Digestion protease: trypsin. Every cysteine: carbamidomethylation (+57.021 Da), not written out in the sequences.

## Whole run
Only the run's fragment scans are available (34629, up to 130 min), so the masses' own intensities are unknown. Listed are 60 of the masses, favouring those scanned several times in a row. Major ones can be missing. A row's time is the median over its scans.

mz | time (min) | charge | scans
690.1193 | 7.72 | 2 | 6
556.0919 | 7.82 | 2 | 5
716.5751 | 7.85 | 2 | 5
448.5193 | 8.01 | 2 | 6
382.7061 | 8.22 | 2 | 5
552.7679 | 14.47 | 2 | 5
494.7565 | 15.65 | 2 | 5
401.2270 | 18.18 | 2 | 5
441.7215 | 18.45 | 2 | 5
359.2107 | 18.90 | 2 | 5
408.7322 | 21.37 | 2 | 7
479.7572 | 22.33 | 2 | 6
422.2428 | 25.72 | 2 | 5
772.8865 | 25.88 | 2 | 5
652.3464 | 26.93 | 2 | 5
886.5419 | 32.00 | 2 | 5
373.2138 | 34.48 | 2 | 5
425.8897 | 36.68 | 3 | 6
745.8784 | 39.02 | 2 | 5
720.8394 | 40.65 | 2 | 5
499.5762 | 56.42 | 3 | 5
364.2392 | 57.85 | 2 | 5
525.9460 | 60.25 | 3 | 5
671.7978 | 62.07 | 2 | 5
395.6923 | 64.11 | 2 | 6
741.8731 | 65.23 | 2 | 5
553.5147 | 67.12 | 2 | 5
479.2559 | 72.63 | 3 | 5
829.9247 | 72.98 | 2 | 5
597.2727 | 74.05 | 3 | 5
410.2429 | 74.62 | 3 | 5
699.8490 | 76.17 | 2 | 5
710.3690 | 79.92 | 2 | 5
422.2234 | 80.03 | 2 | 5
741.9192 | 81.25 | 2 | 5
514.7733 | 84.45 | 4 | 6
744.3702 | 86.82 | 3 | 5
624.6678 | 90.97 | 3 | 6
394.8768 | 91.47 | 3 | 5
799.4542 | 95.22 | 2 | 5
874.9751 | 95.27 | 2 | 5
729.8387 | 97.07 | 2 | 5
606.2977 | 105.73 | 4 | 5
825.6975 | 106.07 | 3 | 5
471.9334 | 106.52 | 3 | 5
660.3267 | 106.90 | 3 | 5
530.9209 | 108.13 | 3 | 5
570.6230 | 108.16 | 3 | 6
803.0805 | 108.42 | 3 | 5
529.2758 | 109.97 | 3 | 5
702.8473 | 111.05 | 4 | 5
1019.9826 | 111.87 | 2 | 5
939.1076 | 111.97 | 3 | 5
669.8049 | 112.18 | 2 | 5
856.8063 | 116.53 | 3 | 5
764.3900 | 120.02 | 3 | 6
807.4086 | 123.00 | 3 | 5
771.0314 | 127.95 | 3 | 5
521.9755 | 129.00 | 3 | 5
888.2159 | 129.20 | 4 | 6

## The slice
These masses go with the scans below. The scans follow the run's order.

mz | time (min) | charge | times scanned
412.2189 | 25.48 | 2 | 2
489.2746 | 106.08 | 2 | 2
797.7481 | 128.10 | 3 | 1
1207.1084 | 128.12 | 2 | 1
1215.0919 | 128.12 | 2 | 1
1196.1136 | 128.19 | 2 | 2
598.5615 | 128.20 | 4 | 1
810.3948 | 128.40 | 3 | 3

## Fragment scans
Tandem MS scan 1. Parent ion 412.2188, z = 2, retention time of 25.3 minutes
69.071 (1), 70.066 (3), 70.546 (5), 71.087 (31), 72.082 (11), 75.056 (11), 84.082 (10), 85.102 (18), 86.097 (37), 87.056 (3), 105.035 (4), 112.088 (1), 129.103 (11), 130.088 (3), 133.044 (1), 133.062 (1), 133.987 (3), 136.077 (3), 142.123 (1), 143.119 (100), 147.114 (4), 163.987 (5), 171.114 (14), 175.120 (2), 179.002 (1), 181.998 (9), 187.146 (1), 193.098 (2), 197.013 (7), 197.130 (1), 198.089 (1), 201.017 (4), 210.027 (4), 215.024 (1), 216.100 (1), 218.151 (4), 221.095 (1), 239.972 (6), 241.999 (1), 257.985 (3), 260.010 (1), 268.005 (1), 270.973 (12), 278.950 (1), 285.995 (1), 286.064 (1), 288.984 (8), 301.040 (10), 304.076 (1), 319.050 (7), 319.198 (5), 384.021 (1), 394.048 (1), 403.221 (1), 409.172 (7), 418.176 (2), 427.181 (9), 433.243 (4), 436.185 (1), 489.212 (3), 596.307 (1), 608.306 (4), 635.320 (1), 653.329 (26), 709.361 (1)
Top candidate: GIGYNTAK [0.99]
Fragment assignments:
mz,ion
84.08,Imm-K-NH3
86.10,Imm-L/I
87.06,Imm-N
129.10,y1-H2O
130.09,y1-NH3
136.08,Imm-Y
143.12,a2
147.11,y1
171.11,b2
193.10,internal GY-CO
198.09,internal NT-H2O
216.10,internal NT
218.15,y2
221.10,internal GY
319.20,y3
433.24,y4
436.19,internal GYNT
596.31,y5
635.32,y6-H2O
653.33,y6

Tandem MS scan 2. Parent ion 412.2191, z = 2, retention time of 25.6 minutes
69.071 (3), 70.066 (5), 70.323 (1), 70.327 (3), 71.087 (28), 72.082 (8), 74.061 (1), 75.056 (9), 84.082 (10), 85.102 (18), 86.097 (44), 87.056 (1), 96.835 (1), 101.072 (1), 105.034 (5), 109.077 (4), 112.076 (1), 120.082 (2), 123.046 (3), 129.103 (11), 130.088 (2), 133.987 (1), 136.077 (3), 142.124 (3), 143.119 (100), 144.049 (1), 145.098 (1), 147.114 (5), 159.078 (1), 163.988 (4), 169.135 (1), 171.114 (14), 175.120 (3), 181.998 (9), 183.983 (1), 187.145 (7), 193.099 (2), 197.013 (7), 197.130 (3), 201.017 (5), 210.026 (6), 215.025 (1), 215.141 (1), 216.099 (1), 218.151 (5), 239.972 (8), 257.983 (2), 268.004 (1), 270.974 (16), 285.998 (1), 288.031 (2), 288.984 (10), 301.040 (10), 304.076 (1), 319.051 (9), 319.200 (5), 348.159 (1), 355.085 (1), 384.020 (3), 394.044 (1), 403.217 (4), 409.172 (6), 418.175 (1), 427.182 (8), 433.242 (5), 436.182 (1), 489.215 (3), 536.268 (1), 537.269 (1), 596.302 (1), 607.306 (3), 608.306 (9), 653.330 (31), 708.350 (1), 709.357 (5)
The same precursor as scan 1 and at about the same time. Shared peaks include that scan's b2, y1, y2, y3, y4, y5 and y6.
Top candidate: GIGYNTAK [0.99]
Fragment assignments:
mz,ion
74.06,Imm-T
84.08,Imm-K-NH3
86.10,Imm-L/I
87.06,Imm-N
129.10,y1-H2O
130.09,y1-NH3
136.08,Imm-Y
143.12,a2
147.11,y1
171.11,b2
216.10,internal NT
218.15,y2
319.20,y3
403.22,precursor-H2O 2+
433.24,y4
436.18,internal GYNT
596.30,y5
653.33,y6

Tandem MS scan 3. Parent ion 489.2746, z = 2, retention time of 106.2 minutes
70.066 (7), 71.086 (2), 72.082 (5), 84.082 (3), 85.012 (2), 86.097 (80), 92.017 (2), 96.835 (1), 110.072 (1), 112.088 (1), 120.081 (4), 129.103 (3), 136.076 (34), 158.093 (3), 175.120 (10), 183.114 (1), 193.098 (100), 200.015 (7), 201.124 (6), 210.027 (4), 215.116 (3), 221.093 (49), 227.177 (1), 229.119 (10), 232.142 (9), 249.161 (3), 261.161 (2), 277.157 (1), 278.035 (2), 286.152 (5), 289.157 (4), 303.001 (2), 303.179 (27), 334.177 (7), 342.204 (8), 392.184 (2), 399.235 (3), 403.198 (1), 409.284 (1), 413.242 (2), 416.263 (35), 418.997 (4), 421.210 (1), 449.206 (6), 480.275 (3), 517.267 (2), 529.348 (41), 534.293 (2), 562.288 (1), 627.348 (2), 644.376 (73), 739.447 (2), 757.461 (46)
Top candidate: GYLDLLAGR [0.99]
Fragment assignments:
mz,ion
86.10,Imm-L/I
112.09,Imm-R-NH3
136.08,Imm-Y
158.09,y1-NH3
175.12,y1
193.10,a2
201.12,internal LD-CO
215.12,y2-NH3
221.09,b2
227.18,internal LL
229.12,internal LD
232.14,y2
249.16,internal YL-CO
277.16,internal YL
286.15,y3-NH3
303.18,y3
334.18,b3
342.20,internal LDL
392.18,internal YLD
399.24,y4-NH3
413.24,internal DLLA
416.26,y4
421.21,a4
449.21,b4
480.28,precursor-H2O 2+
529.35,y5
534.29,a5
562.29,b5
627.35,y6-NH3
644.38,y6
739.45,y7-H2O
757.46,y7

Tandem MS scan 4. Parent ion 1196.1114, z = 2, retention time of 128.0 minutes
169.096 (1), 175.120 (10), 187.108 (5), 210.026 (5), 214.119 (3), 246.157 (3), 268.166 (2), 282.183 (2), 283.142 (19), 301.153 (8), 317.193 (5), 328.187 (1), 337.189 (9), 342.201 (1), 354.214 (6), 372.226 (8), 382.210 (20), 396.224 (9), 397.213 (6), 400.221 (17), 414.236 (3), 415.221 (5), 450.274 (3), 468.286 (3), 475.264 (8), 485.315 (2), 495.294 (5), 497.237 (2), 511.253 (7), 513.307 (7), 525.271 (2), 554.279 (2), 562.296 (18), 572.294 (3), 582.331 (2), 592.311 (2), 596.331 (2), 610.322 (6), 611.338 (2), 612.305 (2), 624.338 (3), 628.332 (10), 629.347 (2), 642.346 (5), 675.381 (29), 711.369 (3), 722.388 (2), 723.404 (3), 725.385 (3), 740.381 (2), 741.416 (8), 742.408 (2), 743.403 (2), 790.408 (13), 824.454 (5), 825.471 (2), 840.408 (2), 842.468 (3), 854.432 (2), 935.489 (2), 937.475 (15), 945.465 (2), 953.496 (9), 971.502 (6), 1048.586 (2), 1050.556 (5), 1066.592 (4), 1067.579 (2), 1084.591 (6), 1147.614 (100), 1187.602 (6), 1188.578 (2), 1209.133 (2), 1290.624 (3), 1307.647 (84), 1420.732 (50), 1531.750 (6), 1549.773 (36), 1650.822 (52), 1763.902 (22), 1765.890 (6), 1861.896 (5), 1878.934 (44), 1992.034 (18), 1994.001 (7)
Top candidate: GGVSVIDLTELCPIFDISGTAAR [0.99]
Fragment assignments:
mz,ion
169.10,internal VS-H2O
175.12,y1
187.11,internal VS
214.12,b3
246.16,y2
283.14,b4-H2O
301.15,b4
317.19,y3
328.19,internal VID
342.20,internal IDL
372.23,a5
382.21,b5-H2O
400.22,b5
415.22,internal SVID
475.26,y5
495.29,b6-H2O
513.31,b6
562.30,y6
610.32,b7-H2O
628.33,b7
675.38,y7
723.40,b8-H2O
741.42,b8
790.41,y8
824.45,b9-H2O
842.47,b9
937.48,y9
953.50,b10-H2O
971.50,b10
1050.56,y10
1084.59,b11
1147.61,y11
1187.60,precursor-NH3 2+
1290.62,y12-NH3
1307.65,y12
1420.73,y13
1531.75,y14-H2O
1549.77,y14
1650.82,y15
1763.90,y16
1861.90,y17-NH3
1878.93,y17
1992.03,y18

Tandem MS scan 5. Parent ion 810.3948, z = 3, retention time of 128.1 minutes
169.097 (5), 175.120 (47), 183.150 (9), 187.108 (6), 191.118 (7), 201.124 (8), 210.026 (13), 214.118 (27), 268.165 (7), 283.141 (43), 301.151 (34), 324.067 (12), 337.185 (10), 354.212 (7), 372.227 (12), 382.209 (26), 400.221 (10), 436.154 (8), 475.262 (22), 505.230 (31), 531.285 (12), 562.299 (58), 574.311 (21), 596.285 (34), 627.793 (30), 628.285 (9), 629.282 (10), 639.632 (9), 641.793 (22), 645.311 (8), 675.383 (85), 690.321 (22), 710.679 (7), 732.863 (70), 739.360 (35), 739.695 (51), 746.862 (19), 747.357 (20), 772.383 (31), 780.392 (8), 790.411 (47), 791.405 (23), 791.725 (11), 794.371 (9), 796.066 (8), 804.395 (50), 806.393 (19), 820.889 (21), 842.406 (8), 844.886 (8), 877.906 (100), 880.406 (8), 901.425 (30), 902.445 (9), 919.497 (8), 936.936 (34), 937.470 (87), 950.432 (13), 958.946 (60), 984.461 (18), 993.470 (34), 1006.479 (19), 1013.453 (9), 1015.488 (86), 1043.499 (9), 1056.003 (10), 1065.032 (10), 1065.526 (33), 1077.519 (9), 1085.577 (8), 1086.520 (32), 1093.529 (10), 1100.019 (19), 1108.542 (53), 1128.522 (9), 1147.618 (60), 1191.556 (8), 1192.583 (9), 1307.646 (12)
Compared with scan 4, this peptide measures about 37.95 Da heavier. Shared peaks include scan 4's y1, y5, y6, y7, y8, y9, y11 and y12.
Top candidate: GGVSVIDLTELCPIFDISGTAAR with a calcium ion in place of two protons (+37.947 Da) (unlocalised) [0.90]
Fragment assignments:
mz,ion
169.10,internal VS-H2O
175.12,y1
187.11,internal VS
201.12,internal IS
214.12,b3
283.14,b4-H2O
301.15,b4
372.23,a5
382.21,b5-H2O
400.22,b5
475.26,y5
562.30,y6
574.31,y11 2+
645.31,y12-H2O 2+
675.38,y7
739.36,y20 3+
739.70,y20 3+ M+1
772.38,y21 3+
790.41,y8
794.37,y14 2+
804.40,precursor-H2O 3+
844.89,y15 2+
901.43,y16 2+
937.47,y9
950.43,y17-NH3 2+
958.95,y17 2+
1006.48,y18-H2O 2+
1015.49,y18 2+
1056.00,y19-H2O 2+
1065.03,y19 2+
1100.02,y20-NH3 2+
1108.54,y20 2+
1147.62,y11
1307.65,y12

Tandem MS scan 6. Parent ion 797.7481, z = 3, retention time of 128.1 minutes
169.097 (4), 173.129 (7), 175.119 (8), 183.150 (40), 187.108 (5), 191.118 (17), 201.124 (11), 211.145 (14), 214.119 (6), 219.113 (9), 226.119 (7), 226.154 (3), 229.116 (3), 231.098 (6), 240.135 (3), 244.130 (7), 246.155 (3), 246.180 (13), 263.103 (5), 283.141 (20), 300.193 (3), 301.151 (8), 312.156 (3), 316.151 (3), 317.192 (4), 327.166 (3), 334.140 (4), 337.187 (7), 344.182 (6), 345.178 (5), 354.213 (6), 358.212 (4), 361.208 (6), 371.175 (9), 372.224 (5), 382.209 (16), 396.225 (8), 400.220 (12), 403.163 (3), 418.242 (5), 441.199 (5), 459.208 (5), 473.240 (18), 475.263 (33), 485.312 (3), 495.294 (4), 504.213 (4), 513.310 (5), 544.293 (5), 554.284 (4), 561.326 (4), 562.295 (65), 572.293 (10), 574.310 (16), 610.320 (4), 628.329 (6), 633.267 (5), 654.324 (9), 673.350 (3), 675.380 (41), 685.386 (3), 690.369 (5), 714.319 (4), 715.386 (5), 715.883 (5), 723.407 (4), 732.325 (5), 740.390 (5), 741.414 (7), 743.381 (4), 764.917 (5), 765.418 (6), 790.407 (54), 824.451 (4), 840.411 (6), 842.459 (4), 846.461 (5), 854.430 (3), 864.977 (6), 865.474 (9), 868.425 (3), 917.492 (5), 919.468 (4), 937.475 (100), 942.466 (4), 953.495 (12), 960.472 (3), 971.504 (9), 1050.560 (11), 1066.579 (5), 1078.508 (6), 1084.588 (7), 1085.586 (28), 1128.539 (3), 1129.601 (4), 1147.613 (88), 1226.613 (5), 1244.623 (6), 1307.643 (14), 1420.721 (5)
Same neutral mass as scan 4, in a different charge state and at about the same time. The peaks in common include scan 4's y6, y7, y8, y9, y10, y11, y12 and y13.
Top candidate: GGVSVIDLTELCPIFDISGTAAR [0.99]
Fragment assignments:
mz,ion
169.10,internal VS-H2O
173.13,internal IS-CO
175.12,y1
183.15,internal PI-CO
187.11,internal VS
201.12,internal IS
211.15,internal PI
214.12,b3
226.12,internal GVS-H2O
231.10,internal TE
244.13,internal GVS
246.16,y2
263.10,internal FD
283.14,b4-H2O
300.19,internal SVI
301.15,b4
316.15,internal DIS
317.19,y3
344.18,internal LTE
358.21,internal PIF
371.18,internal LCP
372.22,a5
382.21,b5-H2O
400.22,b5
403.16,internal ELC
418.24,y4
459.21,internal DLTE
473.24,internal PIFD
475.26,y5
495.29,b6-H2O
504.21,internal TELC
562.30,y6
574.31,y11 2+
610.32,b7-H2O
628.33,b7
654.32,y12 2+
675.38,y7
723.41,b8-H2O
741.41,b8
790.41,y8
824.45,b9-H2O
842.46,b9
919.47,y9-H2O
937.48,y9
953.50,b10-H2O
971.50,b10
1050.56,y10
1066.58,b11-H2O
1084.59,b11
1129.60,y11-H2O
1147.61,y11
1226.61,b12-H2O
1244.62,b12
1307.64,y12
1420.72,y13

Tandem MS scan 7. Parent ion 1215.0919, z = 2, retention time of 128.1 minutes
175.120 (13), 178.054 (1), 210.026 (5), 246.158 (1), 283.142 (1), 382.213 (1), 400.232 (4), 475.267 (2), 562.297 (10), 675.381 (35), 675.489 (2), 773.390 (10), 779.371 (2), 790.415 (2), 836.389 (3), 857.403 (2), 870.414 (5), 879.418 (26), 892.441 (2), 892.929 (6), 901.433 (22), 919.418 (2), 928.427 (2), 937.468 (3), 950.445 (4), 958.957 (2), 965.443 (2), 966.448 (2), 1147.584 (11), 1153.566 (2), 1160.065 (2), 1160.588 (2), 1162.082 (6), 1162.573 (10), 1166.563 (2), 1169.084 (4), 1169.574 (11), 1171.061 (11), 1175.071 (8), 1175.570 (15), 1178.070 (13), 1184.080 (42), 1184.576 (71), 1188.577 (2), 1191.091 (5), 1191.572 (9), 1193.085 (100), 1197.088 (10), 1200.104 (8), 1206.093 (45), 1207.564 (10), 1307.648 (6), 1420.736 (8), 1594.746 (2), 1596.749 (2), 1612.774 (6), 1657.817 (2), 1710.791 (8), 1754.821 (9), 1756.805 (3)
Compared with scan 6, the neutral mass is about 37.95 Da heavier. Shared peaks include scan 6's y2, y5, y6, y7, y8, y9, y12 and y13. Shifted by that mass: that scan's b8 to 779.37.
Top candidate: GGVSVIDLTELCPIFDISGTAAR with a potassium ion in place of a proton (+37.956 Da) (unlocalised) [0.90]
Fragment assignments:
mz,ion
175.12,y1
246.16,y2
283.14,b4-H2O
382.21,b5-H2O
400.23,y4-H2O
475.27,y5
562.30,y6
675.38,y7
773.39,y8-NH3
779.37,b8
790.42,y8
937.47,y9
950.45,y17-NH3 2+
958.96,y17 2+
1178.07,y22-NH3 2+
1206.09,precursor-H2O 2+
1307.65,y12
1420.74,y13
1754.82,b16

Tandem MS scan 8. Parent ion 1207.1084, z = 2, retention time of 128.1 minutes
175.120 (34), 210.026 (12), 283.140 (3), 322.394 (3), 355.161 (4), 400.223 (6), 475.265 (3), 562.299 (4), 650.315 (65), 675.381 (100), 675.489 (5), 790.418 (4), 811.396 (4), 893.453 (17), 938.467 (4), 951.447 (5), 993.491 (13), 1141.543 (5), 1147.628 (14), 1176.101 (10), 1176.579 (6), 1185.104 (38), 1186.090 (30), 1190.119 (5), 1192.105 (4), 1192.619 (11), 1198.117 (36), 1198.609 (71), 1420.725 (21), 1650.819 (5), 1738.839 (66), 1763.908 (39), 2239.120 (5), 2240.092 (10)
Top candidate: GGVSVIDLTELCPIFDISGTAAR plus a sodium ion in place of a proton (+21.982 Da), site not determined [0.40]
Fragment assignments:
mz,ion
175.12,y1
283.14,b4-H2O
400.22,b5
475.27,y5
562.30,y6
650.32,b7
675.38,y7
790.42,y8
993.49,b10
1147.63,y11
1198.12,precursor-H2O 2+
1198.61,precursor-NH3 2+
1420.73,y13
1650.82,y15
1738.84,b16
1763.91,y16
2239.12,b22

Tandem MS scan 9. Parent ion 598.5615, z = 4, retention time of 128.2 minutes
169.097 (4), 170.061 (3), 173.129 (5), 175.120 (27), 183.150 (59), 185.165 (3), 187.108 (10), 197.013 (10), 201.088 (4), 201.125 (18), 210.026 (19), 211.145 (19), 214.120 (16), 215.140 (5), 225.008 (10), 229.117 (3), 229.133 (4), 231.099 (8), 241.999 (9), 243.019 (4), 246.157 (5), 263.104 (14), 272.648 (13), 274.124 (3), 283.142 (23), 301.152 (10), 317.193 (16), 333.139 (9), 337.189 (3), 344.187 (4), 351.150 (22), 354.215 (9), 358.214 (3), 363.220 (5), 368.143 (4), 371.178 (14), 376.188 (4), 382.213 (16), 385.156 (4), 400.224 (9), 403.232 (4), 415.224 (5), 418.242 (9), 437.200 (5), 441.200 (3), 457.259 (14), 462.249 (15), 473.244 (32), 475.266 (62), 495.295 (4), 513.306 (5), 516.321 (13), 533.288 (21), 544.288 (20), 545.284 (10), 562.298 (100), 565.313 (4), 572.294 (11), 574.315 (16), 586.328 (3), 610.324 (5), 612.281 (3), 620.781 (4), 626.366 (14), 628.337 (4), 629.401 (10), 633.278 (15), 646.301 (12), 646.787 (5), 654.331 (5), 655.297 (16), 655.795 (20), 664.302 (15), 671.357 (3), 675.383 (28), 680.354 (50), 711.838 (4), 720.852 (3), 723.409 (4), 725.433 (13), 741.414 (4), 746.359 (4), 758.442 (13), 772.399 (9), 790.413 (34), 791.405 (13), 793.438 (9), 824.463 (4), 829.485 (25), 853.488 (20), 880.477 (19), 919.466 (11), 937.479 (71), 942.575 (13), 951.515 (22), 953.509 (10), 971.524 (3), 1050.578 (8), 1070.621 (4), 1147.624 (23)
Same neutral mass as scan 6, in a different charge state and at about the same time. Recurring here: that scan's y6, y7, y8, y9, y10, y11, y11 2+ and y12 2+.
Top candidate: GGVSVIDLTELCPIFDISGTAAR [0.99]
Fragment assignments:
mz,ion
169.10,internal VS-H2O
173.13,internal IS-CO
175.12,y1
183.15,internal PI-CO
187.11,internal VS
201.13,internal IS
211.15,internal PI
214.12,b3
215.14,internal LT
229.13,y2-NH3
231.10,internal TE
246.16,y2
263.10,internal FD
272.65,y6-H2O 2+
274.12,internal LC
283.14,b4-H2O
301.15,b4
317.19,y3
358.21,internal PIF
371.18,internal LCP
376.19,internal IFD
382.21,b5-H2O
400.22,b5
415.22,internal SVID
418.24,y4
457.26,y5-H2O
473.24,internal PIFD
475.27,y5
495.30,b6-H2O
513.31,b6
544.29,y6-H2O
545.28,y20 4+
562.30,y6
565.31,y11-H2O 2+
574.32,y11 2+
586.33,internal PIFDI
610.32,b7-H2O
628.34,b7
654.33,y12 2+
675.38,y7
723.41,b8-H2O
741.41,b8
772.40,y8-H2O
790.41,y8
824.46,b9-H2O
919.47,y9-H2O
937.48,y9
953.51,b10-H2O
971.52,b10
1050.58,y10
1147.62,y11
Probable co-eluting peptide: KGAALNAVQIAELLVER (3+, m/z 599.02): y3 403.23, y4 516.32, b7 626.37, y5 629.40, b8 725.43, y6 758.44, y7 829.49, y8 942.58, y9 1070.62

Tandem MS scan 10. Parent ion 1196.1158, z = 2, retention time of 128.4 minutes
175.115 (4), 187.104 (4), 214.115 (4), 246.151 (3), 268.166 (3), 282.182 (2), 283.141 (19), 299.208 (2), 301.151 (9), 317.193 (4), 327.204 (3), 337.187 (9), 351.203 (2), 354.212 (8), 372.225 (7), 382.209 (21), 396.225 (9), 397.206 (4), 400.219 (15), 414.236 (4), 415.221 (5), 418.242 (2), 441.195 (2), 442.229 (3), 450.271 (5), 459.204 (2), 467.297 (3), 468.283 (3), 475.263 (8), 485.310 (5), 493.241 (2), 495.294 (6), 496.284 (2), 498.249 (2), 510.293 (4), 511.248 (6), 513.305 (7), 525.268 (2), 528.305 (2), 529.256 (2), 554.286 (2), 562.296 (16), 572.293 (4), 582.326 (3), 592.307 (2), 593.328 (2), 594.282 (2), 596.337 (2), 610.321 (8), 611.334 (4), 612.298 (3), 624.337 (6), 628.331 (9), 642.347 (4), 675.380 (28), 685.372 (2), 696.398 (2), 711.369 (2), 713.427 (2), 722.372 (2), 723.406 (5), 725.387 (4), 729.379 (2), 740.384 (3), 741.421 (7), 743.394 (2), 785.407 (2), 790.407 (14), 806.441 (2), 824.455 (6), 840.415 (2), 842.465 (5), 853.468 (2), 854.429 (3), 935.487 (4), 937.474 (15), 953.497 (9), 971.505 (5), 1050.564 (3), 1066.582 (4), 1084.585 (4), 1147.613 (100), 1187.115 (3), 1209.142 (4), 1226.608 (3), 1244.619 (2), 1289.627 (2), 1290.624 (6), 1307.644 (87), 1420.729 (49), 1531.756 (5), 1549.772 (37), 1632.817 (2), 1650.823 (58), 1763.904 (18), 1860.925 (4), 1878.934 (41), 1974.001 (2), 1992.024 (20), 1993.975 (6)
The same neutral mass as scan 9, in a different charge state and at about the same time. The peaks in common include scan 9's y4, y5, y6, y7, y8, y9, y10 and y11.
Top candidate: GGVSVIDLTELCPIFDISGTAAR [0.99]
Fragment assignments:
mz,ion
283.14,b4-H2O
301.15,b4
317.19,y3
372.23,a5
382.21,b5-H2O
400.22,b5
415.22,internal SVID
418.24,y4
475.26,y5
485.31,a6
495.29,b6-H2O
513.31,b6
562.30,y6
610.32,b7-H2O
628.33,b7
675.38,y7
723.41,b8-H2O
741.42,b8
790.41,y8
824.46,b9-H2O
842.47,b9
937.47,y9
953.50,b10-H2O
971.51,b10
1050.56,y10
1066.58,b11-H2O
1084.59,b11
1147.61,y11
1187.12,precursor-H2O 2+
1226.61,b12-H2O
1244.62,b12
1289.63,y12-H2O
1290.62,y12-NH3
1307.64,y12
1420.73,y13
1531.76,y14-H2O
1549.77,y14
1632.82,y15-H2O
1650.82,y15
1763.90,y16
1860.93,y17-H2O
1878.93,y17
1974.00,b19
1992.02,y18

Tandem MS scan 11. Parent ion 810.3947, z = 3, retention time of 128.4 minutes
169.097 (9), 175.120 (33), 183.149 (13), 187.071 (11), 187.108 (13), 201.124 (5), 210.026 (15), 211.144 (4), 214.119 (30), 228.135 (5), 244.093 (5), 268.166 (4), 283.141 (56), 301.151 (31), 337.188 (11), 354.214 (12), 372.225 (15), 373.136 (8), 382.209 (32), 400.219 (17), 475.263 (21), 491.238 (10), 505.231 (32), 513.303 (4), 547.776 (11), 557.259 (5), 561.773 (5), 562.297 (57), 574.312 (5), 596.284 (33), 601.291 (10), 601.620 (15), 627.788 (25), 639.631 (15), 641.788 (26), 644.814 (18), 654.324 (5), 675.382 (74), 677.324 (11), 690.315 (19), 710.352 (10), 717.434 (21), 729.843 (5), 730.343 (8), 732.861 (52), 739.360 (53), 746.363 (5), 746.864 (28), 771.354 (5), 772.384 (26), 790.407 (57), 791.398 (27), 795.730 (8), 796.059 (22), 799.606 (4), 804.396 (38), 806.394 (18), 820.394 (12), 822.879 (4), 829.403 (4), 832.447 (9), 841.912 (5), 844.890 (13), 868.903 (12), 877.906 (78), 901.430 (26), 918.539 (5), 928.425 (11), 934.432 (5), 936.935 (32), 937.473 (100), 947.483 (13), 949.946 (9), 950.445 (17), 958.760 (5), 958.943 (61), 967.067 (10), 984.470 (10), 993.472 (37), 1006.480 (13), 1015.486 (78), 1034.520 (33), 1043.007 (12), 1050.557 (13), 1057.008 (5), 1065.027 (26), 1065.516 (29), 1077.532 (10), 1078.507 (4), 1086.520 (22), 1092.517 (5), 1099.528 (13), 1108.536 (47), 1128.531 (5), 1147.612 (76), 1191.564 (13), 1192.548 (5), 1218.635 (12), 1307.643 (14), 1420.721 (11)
Same precursor as scan 5 and at about the same time. The peaks in common include scan 5's y15 2+, y16 2+, y17 2+, y18 2+, y19 2+, y20 2+, y20 3+ and y21 3+.
Top candidate: GGVSVIDLTELCPIFDISGTAAR plus a calcium ion in place of two protons (+37.947 Da), site not determined [0.90]
Fragment assignments:
mz,ion
169.10,internal VS-H2O
175.12,y1
183.15,internal PI-CO
187.11,internal VS
201.12,internal IS
211.14,internal PI
214.12,b3
283.14,b4-H2O
301.15,b4
372.23,a5
382.21,b5-H2O
400.22,b5
475.26,y5
513.30,b6
562.30,y6
574.31,y11 2+
654.32,y12 2+
675.38,y7
739.36,y20 3+
772.38,y21 3+
790.41,y8
804.40,precursor-H2O 3+
844.89,y15 2+
901.43,y16 2+
937.47,y9
949.95,y17-H2O 2+
950.45,y17-H2O 2+ M+1
958.94,y17 2+
1006.48,y18-H2O 2+
1015.49,y18 2+
1050.56,y10
1065.03,y19 2+
1099.53,y20-H2O 2+
1108.54,y20 2+
1147.61,y11
1307.64,y12
1420.72,y13

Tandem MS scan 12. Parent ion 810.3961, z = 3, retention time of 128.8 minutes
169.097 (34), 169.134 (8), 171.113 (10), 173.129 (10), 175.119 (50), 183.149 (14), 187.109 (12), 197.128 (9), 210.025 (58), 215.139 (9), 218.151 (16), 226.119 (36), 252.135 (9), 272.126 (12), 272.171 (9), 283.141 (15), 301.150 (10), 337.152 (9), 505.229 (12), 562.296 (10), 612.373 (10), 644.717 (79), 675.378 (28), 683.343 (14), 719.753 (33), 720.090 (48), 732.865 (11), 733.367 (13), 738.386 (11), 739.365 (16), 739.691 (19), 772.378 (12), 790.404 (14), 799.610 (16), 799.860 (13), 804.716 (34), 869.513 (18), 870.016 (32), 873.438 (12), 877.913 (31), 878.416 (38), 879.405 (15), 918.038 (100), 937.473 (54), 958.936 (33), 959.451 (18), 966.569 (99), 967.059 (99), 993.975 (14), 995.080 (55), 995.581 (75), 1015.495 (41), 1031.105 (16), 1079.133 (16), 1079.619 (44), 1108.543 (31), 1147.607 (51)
Top candidate: GGVSVIDLTELCPIFDISGTAAR plus a calcium ion in place of two protons (+37.947 Da), site not determined [0.40]
Fragment assignments:
mz,ion
175.12,y1
283.14,b4-H2O
301.15,b4
562.30,y6
675.38,y7
772.38,y21 3+
790.40,y8
804.72,precursor-NH3 3+
873.44,y16-H2O 2+
937.47,y9
958.94,y17 2+
1015.50,y18 2+
1108.54,y20 2+
1147.61,y11

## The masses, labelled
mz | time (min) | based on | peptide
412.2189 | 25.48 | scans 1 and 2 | GIGYNTAK
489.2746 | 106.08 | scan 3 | GYLDLLAGR
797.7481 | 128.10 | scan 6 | GGVSVIDLTELCPIFDISGTAAR
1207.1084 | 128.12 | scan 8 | GGVSVIDLTELCPIFDISGTAAR + a sodium ion in place of a proton (+21.982 Da) (site open) (only a guess)
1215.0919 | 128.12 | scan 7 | GGVSVIDLTELCPIFDISGTAAR and a potassium ion in place of a proton (+37.956 Da), position not fixed by the fragments
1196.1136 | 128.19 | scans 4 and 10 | GGVSVIDLTELCPIFDISGTAAR
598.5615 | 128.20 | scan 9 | GGVSVIDLTELCPIFDISGTAAR
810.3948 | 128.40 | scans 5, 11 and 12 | GGVSVIDLTELCPIFDISGTAAR with a calcium ion in place of two protons (+37.947 Da) (unlocalised)